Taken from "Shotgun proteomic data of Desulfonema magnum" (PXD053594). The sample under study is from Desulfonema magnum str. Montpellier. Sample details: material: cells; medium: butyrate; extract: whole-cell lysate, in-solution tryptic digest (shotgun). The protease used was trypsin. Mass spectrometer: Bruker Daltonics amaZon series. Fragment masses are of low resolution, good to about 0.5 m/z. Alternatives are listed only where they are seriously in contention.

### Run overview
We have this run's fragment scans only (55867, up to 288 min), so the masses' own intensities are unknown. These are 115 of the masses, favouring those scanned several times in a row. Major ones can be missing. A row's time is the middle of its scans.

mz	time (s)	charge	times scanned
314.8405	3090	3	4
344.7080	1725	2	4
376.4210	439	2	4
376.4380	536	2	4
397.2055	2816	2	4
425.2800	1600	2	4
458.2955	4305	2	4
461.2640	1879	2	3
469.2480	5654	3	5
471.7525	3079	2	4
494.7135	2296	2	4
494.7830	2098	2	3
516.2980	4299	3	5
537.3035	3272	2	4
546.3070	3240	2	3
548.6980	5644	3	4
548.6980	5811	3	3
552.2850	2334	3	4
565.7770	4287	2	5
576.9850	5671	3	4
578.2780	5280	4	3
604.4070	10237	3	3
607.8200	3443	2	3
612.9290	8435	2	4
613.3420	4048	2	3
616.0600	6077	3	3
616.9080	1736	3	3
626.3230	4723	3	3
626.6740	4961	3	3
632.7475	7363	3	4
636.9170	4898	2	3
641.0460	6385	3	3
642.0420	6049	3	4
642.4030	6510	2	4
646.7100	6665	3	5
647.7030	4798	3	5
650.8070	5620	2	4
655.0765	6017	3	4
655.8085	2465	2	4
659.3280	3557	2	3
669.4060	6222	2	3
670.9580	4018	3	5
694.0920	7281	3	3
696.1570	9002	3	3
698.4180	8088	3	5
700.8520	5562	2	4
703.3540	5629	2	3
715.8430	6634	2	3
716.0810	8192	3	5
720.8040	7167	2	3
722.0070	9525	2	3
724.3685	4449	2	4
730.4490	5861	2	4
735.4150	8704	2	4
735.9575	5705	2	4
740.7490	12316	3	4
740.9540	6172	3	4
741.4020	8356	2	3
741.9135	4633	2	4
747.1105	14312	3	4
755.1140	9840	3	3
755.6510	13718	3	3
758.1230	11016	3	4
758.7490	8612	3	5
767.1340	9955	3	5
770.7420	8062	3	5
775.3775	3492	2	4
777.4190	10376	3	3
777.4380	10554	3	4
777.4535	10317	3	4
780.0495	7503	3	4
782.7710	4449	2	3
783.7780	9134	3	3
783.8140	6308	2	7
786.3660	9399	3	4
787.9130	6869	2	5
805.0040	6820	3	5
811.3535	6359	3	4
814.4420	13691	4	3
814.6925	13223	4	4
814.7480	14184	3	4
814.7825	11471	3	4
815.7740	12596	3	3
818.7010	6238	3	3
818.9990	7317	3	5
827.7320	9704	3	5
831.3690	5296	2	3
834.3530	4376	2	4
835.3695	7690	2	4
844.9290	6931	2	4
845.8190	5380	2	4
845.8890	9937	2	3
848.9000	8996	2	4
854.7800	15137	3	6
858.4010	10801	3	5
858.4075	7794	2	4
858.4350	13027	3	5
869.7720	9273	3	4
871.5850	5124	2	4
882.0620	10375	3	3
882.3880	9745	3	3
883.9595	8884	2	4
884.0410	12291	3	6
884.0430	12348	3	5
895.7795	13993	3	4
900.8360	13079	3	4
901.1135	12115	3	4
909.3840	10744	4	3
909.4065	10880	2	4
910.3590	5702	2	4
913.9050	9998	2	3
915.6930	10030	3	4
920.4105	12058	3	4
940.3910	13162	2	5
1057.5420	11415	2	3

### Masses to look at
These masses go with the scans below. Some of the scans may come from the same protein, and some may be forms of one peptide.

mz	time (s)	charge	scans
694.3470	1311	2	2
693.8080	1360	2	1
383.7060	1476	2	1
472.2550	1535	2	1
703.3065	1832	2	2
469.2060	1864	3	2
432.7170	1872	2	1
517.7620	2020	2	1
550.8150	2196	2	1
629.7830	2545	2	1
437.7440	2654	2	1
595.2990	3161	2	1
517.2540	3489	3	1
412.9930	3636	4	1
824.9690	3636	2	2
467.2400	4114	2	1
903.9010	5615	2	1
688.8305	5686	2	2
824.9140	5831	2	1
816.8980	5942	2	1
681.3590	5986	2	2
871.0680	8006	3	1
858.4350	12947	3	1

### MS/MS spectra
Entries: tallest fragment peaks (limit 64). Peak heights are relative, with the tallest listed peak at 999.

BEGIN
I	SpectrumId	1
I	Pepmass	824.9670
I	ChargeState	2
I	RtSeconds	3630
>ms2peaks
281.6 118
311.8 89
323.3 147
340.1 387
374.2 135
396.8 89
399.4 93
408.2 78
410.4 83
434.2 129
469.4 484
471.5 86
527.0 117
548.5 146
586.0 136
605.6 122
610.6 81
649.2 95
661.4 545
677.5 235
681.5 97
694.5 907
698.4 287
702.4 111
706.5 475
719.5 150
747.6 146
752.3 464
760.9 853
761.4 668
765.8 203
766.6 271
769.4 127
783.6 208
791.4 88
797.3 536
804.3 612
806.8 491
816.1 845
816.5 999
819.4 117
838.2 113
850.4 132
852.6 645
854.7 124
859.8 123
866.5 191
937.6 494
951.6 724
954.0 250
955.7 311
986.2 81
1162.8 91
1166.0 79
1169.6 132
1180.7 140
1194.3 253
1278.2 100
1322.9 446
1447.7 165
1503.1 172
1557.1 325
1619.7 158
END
Assigned peaks:
469.4	y4
661.4	y13(2+)
677.5	y6-17
694.5	y6
698.4	b7
747.6	y7-18
766.6	y15-18(2+)
816.1	precursor-18(2+)
852.6	y8
866.5	b9-18
937.6	b10-18
951.6	y9
955.7	b10
1180.7	b12
Top candidate: VLDGEAIVSAPKPPKK - 99%
Protein: Dehydratase domain-containing protein, MaoC-like (dnm_047770, A0A975BNJ6)

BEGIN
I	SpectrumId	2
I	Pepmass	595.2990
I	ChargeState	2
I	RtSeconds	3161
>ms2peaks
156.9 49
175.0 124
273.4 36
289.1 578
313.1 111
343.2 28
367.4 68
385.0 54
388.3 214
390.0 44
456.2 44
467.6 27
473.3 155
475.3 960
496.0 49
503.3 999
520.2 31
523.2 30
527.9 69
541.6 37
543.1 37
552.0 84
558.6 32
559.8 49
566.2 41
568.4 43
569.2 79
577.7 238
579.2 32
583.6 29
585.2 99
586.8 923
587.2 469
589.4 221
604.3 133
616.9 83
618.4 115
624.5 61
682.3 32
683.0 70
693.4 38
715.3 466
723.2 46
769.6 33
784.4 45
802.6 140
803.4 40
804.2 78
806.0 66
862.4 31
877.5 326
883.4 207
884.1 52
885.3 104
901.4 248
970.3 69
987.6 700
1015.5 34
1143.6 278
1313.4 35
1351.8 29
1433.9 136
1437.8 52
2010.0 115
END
Assigned peaks:
175.0	y1
289.1	y2
313.1	b3
388.3	y3
456.2	b4-17
473.3	b4
475.3	y4
503.3	y8(2+)
559.8	y9(2+)
568.4	b5-18
569.2	b5-17
604.3	y5
715.3	b6
784.4	b7-18
802.6	b7
877.5	y7
883.4	b8-18
901.4	b8
987.6	a9 or y8-18
1015.5	b9
Top candidate: AIQC[Carbamidomethyl]LESVNR - 99%
Protein: Quinone interacting membrane bound oxidoreductase, subunit B (qmoB, A0A975BTP3)

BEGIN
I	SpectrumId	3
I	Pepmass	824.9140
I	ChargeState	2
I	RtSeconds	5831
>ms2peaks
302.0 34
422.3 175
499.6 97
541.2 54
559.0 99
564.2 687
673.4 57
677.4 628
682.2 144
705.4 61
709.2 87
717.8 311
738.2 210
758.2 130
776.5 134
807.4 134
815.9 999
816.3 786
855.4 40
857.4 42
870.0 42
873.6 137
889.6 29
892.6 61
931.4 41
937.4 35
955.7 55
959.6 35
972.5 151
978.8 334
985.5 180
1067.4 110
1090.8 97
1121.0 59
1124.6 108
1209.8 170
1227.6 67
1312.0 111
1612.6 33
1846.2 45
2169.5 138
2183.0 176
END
Assigned peaks:
422.3	y3
541.2	b6-18
559.0	b6
564.2	y5
673.4	b7
677.4	y6
682.2	y13(2+)
709.2	y14-18(2+)
717.8	y14(2+)
776.5	y7
815.9	precursor-18(2+)
855.4	b9-18
873.6	b9
889.6	y8
955.7	b10-17
959.6	y9-17
972.5	b10
1067.4	b11-18
1090.8	y10
1209.8	b13-18
1227.6	b13
Top candidate: DVADGTNSLVIAAC[Carbamidomethyl]SR - 99%
Protein: Quinone interacting membrane bound oxidoreductase, subunit B (qmoB, A0A975BTP3)

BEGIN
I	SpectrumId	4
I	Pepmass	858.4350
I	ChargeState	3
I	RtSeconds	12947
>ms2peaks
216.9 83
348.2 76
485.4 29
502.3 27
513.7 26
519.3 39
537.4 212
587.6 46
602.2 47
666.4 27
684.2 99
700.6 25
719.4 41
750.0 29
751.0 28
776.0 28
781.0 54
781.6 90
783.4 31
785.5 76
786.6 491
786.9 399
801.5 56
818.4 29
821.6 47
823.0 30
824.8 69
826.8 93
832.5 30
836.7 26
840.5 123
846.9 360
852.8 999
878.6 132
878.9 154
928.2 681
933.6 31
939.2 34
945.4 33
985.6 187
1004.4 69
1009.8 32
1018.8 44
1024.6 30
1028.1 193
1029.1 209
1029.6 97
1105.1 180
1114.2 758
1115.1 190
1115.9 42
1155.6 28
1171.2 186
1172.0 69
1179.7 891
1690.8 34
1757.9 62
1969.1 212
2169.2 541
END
Assigned peaks:
216.9	b2
348.2	b3
502.3	b5-17
537.4	y4
719.4	b7
750.0	y12(2+)
783.4	y6
785.5	y13(2+)
786.6	y20(3+)
801.5	b8-17
818.4	b8
824.8	y21(3+)
852.8	precursor-18(3+)
878.9	y14(2+)
928.2	y15(2+)
1004.4	b9
1024.6	y8
1028.1	y17(2+)
2169.2	y18
Top candidate: TDMGNSLVWAFVLDQIMDKFDK - 99%
Protein: DUF5666 domain-containing protein (dnm_004990, A0A975BFF6)

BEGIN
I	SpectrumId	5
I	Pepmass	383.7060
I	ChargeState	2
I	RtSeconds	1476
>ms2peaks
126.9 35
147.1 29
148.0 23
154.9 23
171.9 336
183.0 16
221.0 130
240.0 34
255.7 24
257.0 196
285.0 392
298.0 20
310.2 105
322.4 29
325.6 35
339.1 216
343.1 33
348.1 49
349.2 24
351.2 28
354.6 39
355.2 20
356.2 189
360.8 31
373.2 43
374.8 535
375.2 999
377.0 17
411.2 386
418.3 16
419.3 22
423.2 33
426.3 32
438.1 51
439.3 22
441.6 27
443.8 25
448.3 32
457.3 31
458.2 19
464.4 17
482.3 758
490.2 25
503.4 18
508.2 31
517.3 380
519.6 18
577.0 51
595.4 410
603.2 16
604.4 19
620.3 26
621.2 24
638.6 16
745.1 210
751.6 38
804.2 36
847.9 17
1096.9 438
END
Assigned peaks:
147.1	y1
171.9	b2
257.0	a3
285.0	b3
310.2	y2
339.1	b4-17
355.2	y6(2+)
356.2	b4
375.2	precursor-18(2+)
411.2	y3
457.3	b5
482.3	y4
595.4	y5
620.3	b6
Top candidate: GNIATYK - 99%
Protein: DUF5666 domain-containing protein (dnm_004990, A0A975BFF6)

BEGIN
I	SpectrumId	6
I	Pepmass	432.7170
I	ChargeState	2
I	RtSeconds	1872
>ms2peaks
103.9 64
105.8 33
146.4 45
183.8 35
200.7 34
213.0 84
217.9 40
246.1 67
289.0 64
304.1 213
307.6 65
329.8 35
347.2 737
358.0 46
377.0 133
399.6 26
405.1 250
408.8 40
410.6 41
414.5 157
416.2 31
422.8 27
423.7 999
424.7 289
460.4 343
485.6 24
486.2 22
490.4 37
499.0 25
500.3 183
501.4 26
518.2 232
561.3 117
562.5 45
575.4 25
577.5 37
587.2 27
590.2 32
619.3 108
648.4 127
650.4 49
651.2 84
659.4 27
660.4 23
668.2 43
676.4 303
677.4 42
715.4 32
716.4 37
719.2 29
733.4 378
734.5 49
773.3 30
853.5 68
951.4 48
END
Assigned peaks:
246.1	y2
304.1	b3
347.2	y3
405.1	b4
423.7	precursor-18(2+)
460.4	y4
500.3	b5-18
501.4	b5-18 M+1
518.2	b5
561.3	y5
619.3	b6
659.4	y6-17
676.4	y6
677.4	y6 M+1
715.4	y7-18
716.4	y7-17
733.4	y7
734.5	y7 M+1
Top candidate: MGDTITAR - 99%
Protein: Dehydratase domain-containing protein, MaoC-like (dnm_047770, A0A975BNJ6)

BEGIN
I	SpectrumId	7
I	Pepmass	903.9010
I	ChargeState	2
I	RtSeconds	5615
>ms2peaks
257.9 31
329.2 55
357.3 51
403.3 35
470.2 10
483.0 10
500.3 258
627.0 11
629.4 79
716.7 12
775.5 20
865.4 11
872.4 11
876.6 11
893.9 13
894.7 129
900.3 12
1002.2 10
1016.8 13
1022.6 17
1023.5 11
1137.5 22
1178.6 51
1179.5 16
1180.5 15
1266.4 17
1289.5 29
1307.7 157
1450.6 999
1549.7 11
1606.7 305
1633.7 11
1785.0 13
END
Assigned peaks:
329.2	a4
357.3	b4
403.3	y3
500.3	y4
629.4	y5
775.5	y13(2+)
894.7	precursor-18(2+)
1137.5	y9
1178.6	b11
1179.5	b11 M+1
1289.5	b12-18
1307.7	b12
1450.6	y12
1606.7	y14
Top candidate: SIGVPSEDDYDEPPMR - 99%
Protein: Quinone interacting membrane bound oxidoreductase, subunit B (qmoB, A0A975BTP3)

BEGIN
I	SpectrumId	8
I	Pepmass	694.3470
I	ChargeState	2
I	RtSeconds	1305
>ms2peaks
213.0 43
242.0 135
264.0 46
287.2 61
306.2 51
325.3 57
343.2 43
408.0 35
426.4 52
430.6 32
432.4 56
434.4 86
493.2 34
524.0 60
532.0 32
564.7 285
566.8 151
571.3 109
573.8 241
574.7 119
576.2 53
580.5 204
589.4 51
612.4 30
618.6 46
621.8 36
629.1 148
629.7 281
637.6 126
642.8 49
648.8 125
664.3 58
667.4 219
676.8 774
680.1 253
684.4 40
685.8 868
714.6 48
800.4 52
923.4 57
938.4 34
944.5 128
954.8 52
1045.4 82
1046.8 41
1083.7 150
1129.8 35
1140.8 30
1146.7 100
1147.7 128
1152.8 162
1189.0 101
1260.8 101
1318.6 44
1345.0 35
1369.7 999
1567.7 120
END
Assigned peaks:
287.2	y3-18
325.3	b3-18
426.4	b4-18
434.4	y4
571.3	y5
573.8	y10(2+)
629.1	y11-18(2+)
667.4	y6-18
685.8	precursor-18(2+)
800.4	b7-17
944.5	y8
954.8	b8
1045.4	y9
1083.7	b9
1140.8	b10
1146.7	y10
Top candidate: LQTTC[Carbamidomethyl]VNHEGTK - 99%
Protein: Dehydratase domain-containing protein, MaoC-like (dnm_047770, A0A975BNJ6)

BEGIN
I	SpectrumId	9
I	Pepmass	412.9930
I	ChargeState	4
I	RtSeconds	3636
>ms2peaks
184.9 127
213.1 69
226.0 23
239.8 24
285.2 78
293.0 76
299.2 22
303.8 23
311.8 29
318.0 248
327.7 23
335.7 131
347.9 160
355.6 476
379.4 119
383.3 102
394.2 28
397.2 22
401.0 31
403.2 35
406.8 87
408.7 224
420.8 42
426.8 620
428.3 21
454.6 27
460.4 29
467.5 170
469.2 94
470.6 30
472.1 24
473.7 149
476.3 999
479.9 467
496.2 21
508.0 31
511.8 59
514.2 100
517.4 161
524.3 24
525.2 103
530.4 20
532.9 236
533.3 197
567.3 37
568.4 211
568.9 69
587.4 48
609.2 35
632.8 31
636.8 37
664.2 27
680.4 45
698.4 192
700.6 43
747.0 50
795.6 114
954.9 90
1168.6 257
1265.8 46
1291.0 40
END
Assigned peaks:
213.1	b2
299.2	y5(2+)
318.0	y9(3+)
347.9	y6(2+)
355.6	y10(3+)
379.4	y11(3+)
383.3	y7(2+)
408.7	precursor-18(4+)
426.8	y8(2+)
467.5	y9-18(2+)
469.2	y4
473.7	y14-18(3+)
476.3	y9(2+)
479.9	y14(3+)
496.2	b5-18
514.2	b5
517.4	y15(3+)
532.9	y10(2+)
567.3	b6-18
568.4	y11(2+)
632.8	y12(2+)
680.4	b7-18
698.4	b7
Top candidate: VLDGEAIVSAPKPPKK - 99%
Protein: Dehydratase domain-containing protein, MaoC-like (dnm_047770, A0A975BNJ6)

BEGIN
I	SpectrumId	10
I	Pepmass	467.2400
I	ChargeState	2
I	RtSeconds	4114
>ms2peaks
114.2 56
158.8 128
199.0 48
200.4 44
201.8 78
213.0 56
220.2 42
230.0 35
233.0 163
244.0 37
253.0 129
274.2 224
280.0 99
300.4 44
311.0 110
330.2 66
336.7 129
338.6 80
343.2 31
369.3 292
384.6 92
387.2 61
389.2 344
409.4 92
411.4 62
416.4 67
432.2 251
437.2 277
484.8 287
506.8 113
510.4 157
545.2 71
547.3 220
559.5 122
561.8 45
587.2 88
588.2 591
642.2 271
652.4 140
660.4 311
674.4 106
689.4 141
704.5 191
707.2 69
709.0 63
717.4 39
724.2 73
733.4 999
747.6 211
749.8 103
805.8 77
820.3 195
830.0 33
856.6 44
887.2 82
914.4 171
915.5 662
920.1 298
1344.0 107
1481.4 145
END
Assigned peaks:
274.2	y2
369.3	b3-18
387.2	b3
389.2	y3
545.2	b5
547.3	y5
660.4	b6
733.4	y6
820.3	y7
Top candidate: LSWSADVR - 70%
Protein: Quinone interacting membrane bound oxidoreductase, subunit B (qmoB, A0A975BTP3), if the peptide is right

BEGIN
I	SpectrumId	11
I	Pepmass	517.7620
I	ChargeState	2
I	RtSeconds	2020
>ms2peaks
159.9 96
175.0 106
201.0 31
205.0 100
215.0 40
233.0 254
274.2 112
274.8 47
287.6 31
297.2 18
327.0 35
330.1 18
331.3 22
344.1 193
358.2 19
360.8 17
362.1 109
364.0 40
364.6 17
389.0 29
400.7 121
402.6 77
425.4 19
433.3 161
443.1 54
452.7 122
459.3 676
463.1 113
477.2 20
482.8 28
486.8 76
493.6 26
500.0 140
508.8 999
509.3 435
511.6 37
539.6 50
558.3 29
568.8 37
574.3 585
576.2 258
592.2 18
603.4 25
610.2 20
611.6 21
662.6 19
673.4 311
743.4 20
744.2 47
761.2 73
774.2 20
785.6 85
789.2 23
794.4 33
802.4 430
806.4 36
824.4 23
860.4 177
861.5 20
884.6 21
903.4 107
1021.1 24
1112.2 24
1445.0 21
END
Assigned peaks:
175.0	y1
205.0	a2
215.0	b2-18
233.0	b2
274.2	y2
287.6	y5(2+)
344.1	b3-18
362.1	b3
443.1	b4-18
452.7	y8(2+)
459.3	y4
508.8	precursor-18(2+)
558.3	b5-18
574.3	y5
576.2	b5
673.4	y6
744.2	b7-17
761.2	b7
802.4	y7
860.4	b8
861.5	b8 M+1
903.4	y8
Top candidate: MTEVDGQVR - 99%
Protein: DUF5666 domain-containing protein (dnm_004990, A0A975BFF6)

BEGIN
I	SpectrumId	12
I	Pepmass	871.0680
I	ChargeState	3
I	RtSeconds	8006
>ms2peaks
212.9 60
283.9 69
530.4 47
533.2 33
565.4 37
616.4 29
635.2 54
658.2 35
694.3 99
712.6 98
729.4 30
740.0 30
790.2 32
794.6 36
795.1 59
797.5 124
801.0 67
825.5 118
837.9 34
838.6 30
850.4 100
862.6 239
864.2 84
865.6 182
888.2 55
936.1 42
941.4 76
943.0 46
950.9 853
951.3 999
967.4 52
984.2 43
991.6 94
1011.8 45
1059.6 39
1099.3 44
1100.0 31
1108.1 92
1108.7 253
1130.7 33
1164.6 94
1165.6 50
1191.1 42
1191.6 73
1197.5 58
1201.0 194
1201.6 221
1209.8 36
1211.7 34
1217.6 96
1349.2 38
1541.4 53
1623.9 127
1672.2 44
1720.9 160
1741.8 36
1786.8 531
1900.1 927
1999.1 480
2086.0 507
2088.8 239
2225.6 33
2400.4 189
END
Assigned peaks:
712.6	b7
825.5	b8
888.2	b16(2+)
950.9	y16(2+)
1099.3	y19-18(2+)
1108.1	y19(2+)
1164.6	y20(2+)
1191.1	y21-18(2+)
1786.8	y15
1900.1	y16
1999.1	y17
2086.0	y18
Top candidate: VIALESVIDTDYVIQDDDDGKC[Carbamidomethyl]K - 50%
Protein: DUF5666 domain-containing protein (dnm_004990, A0A975BFF6), if the peptide is right

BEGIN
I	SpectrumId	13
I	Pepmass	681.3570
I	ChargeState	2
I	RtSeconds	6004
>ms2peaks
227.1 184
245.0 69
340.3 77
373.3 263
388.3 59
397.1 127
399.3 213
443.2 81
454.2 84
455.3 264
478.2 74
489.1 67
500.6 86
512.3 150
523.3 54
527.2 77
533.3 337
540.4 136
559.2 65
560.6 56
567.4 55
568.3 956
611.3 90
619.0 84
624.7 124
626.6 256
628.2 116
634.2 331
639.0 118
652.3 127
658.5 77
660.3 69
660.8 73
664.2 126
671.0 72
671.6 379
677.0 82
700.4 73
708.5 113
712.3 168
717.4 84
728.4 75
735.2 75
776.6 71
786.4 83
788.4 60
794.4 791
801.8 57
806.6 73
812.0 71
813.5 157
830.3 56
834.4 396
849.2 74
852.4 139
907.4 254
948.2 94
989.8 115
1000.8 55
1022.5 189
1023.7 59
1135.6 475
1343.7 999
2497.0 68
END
Assigned peaks:
227.1	b2
340.3	b3
373.3	y3
454.2	y7(2+)
455.3	b4
533.3	y4
540.4	a5
559.2	y9-18(2+)
568.3	b5 or y9(2+)
624.7	y10(2+)
634.2	y5
700.4	a6
728.4	b6
776.6	y6-18
794.4	y6
907.4	y7
989.8	b8
1022.5	y8
1135.6	y9
Top candidate: LILDIC[Carbamidomethyl]TC[Carbamidomethyl]PEK - 99%
Protein: DUF5666 domain-containing protein (dnm_004990, A0A975BFF6)

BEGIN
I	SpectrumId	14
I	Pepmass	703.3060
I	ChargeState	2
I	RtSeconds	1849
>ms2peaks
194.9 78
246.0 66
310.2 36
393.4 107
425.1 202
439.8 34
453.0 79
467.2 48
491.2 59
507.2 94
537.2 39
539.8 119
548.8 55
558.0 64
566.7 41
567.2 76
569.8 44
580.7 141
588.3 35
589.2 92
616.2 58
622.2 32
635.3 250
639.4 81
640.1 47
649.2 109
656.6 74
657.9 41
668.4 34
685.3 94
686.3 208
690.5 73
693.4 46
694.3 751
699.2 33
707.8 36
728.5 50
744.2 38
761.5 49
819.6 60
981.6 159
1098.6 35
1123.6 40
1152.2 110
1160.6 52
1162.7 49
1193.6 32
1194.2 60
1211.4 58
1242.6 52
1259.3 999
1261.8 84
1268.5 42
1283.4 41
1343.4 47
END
Assigned peaks:
194.9	b2
246.0	y2
310.2	b3
393.4	y3
425.1	b4
491.2	y7(2+)
507.2	b8(2+)
539.8	y8-18(2+)
548.8	y8(2+)
580.7	b9(2+)
588.3	b5
635.3	y10(2+)
694.3	precursor-18(2+)
699.2	b6-17
981.6	y7
1211.4	y9
1259.3	b10
1268.5	y10
Top candidate: HGDDYQC[Carbamidomethyl]HFVK - 99%
Protein: Quinone interacting membrane bound oxidoreductase, subunit B (qmoB, A0A975BTP3)

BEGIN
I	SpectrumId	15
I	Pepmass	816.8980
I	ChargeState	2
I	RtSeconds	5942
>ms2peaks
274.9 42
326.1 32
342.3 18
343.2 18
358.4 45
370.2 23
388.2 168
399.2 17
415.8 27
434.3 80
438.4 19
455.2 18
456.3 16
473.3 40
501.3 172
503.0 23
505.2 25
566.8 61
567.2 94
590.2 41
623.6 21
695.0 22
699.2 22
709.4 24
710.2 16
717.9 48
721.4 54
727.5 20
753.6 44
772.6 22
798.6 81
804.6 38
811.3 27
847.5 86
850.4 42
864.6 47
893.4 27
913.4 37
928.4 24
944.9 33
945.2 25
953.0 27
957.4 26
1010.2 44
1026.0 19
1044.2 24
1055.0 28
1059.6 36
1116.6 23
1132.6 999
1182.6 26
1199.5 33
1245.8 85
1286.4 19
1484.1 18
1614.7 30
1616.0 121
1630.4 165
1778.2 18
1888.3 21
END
Assigned peaks:
274.9	b2
370.2	b3-18
388.2	b3
434.3	y3
473.3	a4
501.3	b4
567.2	y10(2+)
590.2	y5
623.6	y11(2+)
721.4	y6
1132.6	y10
1182.6	b11-17
1199.5	b11
1245.8	y11
Top candidate: C[Carbamidomethyl]NLLPGEQMGVQMR - 90%
Protein: DUF5666 domain-containing protein (dnm_004990, A0A975BFF6)

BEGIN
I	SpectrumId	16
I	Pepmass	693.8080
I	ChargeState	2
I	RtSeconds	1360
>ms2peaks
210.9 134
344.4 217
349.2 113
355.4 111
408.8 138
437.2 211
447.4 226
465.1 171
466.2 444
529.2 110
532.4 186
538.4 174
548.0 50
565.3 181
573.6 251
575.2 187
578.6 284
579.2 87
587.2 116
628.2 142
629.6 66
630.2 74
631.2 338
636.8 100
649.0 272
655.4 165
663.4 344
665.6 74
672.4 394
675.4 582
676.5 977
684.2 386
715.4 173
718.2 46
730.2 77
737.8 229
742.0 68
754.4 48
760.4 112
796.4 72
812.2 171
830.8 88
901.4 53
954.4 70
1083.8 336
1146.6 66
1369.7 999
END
Assigned peaks: nothing assigned
Top candidate: unidentified

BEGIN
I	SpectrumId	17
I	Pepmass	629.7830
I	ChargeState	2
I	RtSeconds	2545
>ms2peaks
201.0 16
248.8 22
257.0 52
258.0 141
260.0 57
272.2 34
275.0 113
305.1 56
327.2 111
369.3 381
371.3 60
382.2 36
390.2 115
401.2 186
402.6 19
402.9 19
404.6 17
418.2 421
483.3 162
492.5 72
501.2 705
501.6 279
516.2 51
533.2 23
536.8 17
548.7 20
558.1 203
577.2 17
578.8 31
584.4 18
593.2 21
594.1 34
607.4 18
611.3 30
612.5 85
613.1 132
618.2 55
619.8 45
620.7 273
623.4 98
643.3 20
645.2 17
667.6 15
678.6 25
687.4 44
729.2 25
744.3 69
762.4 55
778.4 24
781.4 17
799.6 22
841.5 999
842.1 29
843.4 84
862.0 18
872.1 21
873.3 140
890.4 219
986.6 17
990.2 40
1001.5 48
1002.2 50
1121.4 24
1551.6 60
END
Assigned peaks:
258.0	b3
272.2	y2
369.3	y3
390.2	a4
401.2	b4-17
418.2	b4
483.3	y4
501.2	y8(2+)
558.1	y9(2+)
620.7	precursor-18(2+)
643.3	y5
744.3	y6
841.5	y7
873.3	b8-17
890.4	b8
1001.5	y8
Top candidate: SGLC[Carbamidomethyl]PTC[Carbamidomethyl]NPPR - 99%
Protein: DUF5666 domain-containing protein (dnm_004990, A0A975BFF6)

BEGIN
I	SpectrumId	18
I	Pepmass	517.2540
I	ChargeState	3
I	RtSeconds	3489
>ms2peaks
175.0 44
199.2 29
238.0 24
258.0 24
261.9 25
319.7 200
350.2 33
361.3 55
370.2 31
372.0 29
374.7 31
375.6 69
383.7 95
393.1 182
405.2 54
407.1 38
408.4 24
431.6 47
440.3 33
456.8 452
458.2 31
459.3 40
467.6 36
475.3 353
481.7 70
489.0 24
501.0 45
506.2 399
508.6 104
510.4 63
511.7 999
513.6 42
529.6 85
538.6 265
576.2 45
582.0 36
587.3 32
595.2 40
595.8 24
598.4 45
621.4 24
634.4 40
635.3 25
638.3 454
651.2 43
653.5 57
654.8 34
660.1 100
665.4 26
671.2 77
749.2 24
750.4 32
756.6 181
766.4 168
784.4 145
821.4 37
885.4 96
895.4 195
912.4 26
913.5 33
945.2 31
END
Assigned peaks:
319.7	y5(2+)
361.3	y3
383.7	y6(2+) or b6-18(2+)
393.1	b6(2+)
440.3	y7(2+)
456.8	b7(2+)
458.2	y4-17
475.3	y4
529.6	b8-18(2+) or b8-17(2+)
538.6	b8(2+)
638.3	y5
660.1	b10(2+)
766.4	y6
784.4	b6
895.4	b7-17
912.4	b7
Top candidate: QHELYLQYNEGR - 99%
Protein: Quinone interacting membrane bound oxidoreductase, subunit B (qmoB, A0A975BTP3)

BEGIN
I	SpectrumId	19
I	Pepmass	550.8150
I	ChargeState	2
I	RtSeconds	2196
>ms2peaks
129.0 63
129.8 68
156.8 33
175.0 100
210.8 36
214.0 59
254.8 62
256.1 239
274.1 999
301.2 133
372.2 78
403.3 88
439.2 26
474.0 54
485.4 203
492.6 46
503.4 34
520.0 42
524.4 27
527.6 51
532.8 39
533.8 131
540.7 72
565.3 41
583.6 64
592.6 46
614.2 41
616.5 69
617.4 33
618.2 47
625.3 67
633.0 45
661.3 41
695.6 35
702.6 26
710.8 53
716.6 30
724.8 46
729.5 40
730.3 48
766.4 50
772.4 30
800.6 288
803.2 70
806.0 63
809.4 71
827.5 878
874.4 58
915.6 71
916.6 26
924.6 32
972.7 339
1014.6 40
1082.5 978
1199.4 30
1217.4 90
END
Assigned peaks:
175.0	y1
274.1	y2
301.2	b3
372.2	b4
403.3	y3
485.4	b5
616.5	y5
617.4	y5 M+1
729.5	y6
800.6	y7
827.5	b8
915.6	y8
916.6	y8 M+1
972.7	y9
Top candidate: KGDAINVEVR - 99%
Protein: DUF5666 domain-containing protein (dnm_004990, A0A975BFF6)

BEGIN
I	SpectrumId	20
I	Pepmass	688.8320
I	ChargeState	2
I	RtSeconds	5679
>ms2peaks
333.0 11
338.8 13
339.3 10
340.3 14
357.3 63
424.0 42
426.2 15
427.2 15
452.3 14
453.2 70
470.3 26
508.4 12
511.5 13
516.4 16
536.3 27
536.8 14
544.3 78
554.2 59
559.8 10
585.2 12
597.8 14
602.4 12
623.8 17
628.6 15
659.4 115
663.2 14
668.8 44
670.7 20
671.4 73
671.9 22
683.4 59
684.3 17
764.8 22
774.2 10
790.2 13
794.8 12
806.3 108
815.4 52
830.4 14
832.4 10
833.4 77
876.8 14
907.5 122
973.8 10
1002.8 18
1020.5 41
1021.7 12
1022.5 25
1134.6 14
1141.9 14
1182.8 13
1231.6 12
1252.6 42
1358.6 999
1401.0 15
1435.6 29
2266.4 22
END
Assigned peaks:
357.3	b3
452.3	b4-18
453.2	b4-17
470.3	b4
544.3	y5
554.2	b5-17
659.4	y6
806.3	y7
815.4	b7-18
833.4	b7
907.5	y8
1020.5	y9
1021.7	y9 M+1
Top candidate: QDILTFDPNGEK - 99%
Protein: Quinone interacting membrane bound oxidoreductase, subunit B (qmoB, A0A975BTP3)

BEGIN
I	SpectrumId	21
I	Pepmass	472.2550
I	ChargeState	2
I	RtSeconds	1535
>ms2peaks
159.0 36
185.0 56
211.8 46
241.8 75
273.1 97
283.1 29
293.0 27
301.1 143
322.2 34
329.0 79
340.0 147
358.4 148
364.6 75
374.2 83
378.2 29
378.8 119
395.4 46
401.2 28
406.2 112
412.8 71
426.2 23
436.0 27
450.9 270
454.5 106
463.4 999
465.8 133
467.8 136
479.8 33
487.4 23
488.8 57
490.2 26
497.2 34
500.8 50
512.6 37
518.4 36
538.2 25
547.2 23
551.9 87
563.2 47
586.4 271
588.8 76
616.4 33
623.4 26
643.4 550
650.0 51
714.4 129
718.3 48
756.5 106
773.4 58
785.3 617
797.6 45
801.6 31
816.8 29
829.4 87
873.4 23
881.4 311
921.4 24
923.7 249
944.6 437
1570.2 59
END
Assigned peaks:
159.0	b2
273.1	a4
283.1	b4-18
301.1	b4
322.2	y6(2+)
340.0	b5-18
358.4	b5
374.2	y3
463.4	precursor-18(2+)
586.4	y5
643.4	y6
714.4	y7
785.3	y8
797.6	b9
Top candidate: GTAAGPDNLK - 99%
Protein: Adenylosuccinate synthetase (purA, A0A975BJN6)

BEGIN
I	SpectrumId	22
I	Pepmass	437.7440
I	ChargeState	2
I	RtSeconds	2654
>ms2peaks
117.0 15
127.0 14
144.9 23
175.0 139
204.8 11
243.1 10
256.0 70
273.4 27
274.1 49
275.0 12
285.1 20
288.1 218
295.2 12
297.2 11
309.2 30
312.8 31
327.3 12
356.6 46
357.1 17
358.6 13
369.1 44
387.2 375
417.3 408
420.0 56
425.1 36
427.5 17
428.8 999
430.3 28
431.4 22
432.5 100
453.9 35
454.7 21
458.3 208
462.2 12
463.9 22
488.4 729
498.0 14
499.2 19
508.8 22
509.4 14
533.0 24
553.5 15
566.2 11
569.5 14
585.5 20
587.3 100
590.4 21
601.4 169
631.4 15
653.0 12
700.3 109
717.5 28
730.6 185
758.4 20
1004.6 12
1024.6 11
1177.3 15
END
Assigned peaks:
175.0	y1
256.0	b3-18
274.1	b3
288.1	y2
369.1	b4-18
387.2	b4
417.3	y3
428.8	precursor-18(2+)
430.3	a5
458.3	b5
488.4	y4
587.3	b6
601.4	y5
700.3	b7
730.6	y6
Top candidate: GSELAEIR - 99%
Protein: Quinone interacting membrane bound oxidoreductase, subunit B (qmoB, A0A975BTP3)

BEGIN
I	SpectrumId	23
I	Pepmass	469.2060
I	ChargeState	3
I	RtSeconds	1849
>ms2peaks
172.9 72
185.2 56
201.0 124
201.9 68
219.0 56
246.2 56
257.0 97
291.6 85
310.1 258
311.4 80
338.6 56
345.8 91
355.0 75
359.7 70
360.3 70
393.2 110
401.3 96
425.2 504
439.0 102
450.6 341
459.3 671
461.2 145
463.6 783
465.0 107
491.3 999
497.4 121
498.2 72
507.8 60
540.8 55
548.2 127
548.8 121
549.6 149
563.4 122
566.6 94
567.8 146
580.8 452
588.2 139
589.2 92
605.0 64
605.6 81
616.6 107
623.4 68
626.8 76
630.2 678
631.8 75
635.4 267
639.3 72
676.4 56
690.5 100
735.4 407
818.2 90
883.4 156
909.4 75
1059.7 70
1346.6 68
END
Same neutral mass as scan 14, in a different charge state and at about the same time. The peaks in common include that scan's b3, b4, b5, b9(2+), y2, y3, y7(2+) and y8(2+).
Assigned peaks:
246.2	y2
310.1	b3
345.8	y5(2+)
393.2	y3
425.2	b4
439.0	b7(2+)
491.3	y7(2+)
548.8	y8(2+)
580.8	b9(2+)
588.2	b5
630.2	b10(2+)
Top candidate: HGDDYQC[Carbamidomethyl]HFVK - 99%
Protein: Quinone interacting membrane bound oxidoreductase, subunit B (qmoB, A0A975BTP3)

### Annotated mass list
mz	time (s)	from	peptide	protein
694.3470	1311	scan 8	LQTTC[Carbamidomethyl]VNHEGTK	Dehydratase domain-containing protein, MaoC-like (A0A975BNJ6)
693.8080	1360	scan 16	no label	-
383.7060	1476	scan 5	GNIATYK	DUF5666 domain-containing protein (A0A975BFF6)
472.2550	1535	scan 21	GTAAGPDNLK	purA
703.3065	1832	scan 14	HGDDYQC[Carbamidomethyl]HFVK	qmoB
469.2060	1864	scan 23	HGDDYQC[Carbamidomethyl]HFVK	qmoB
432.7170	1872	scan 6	MGDTITAR	Dehydratase domain-containing protein, MaoC-like (A0A975BNJ6)
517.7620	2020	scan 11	MTEVDGQVR	DUF5666 domain-containing protein (A0A975BFF6)
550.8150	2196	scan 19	KGDAINVEVR	DUF5666 domain-containing protein (A0A975BFF6)
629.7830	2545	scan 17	SGLC[Carbamidomethyl]PTC[Carbamidomethyl]NPPR	DUF5666 domain-containing protein (A0A975BFF6)
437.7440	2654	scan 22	GSELAEIR	qmoB
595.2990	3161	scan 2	AIQC[Carbamidomethyl]LESVNR	qmoB
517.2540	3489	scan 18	QHELYLQYNEGR	qmoB
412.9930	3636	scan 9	VLDGEAIVSAPKPPKK	Dehydratase domain-containing protein, MaoC-like (A0A975BNJ6)
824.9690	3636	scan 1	VLDGEAIVSAPKPPKK	Dehydratase domain-containing protein, MaoC-like (A0A975BNJ6)
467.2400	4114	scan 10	LSWSADVR (uncertain)	qmoB, if the peptide is right
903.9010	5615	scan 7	SIGVPSEDDYDEPPMR	qmoB
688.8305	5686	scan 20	QDILTFDPNGEK	qmoB
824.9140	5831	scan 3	DVADGTNSLVIAAC[Carbamidomethyl]SR	qmoB
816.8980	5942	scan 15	C[Carbamidomethyl]NLLPGEQMGVQMR	DUF5666 domain-containing protein (A0A975BFF6)
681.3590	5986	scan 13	LILDIC[Carbamidomethyl]TC[Carbamidomethyl]PEK	DUF5666 domain-containing protein (A0A975BFF6)
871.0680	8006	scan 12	VIALESVIDTDYVIQDDDDGKC[Carbamidomethyl]K (only a guess)	DUF5666 domain-containing protein (A0A975BFF6), if the peptide is right
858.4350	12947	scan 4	TDMGNSLVWAFVLDQIMDKFDK	DUF5666 domain-containing protein (A0A975BFF6)

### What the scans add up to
- Scans 1, 6, 8 and 9: 3 peptides of Dehydratase domain-containing protein, MaoC-like (dnm_047770, A0A975BNJ6). These scans cover residues 94-101 and 116-143 of its 143 residues.
- Scans 2, 3, 7, 14, 18, 20, 22 and 23: 7 peptides of Quinone interacting membrane bound oxidoreductase, subunit B (qmoB, A0A975BTP3). These scans cover residues 53-68, 275-298, 539-548, 630-645 and 707-725 of its 778 residues. Scan 10 may belong here too.
- Scans 4, 5, 11, 13, 15, 17 and 19: 7 peptides of DUF5666 domain-containing protein (dnm_004990, A0A975BFF6). These scans cover residues 107-131, 177-185, 269-278, 286-296, 359-365 and 367-388 of its 435 residues. Scan 12 may belong here too.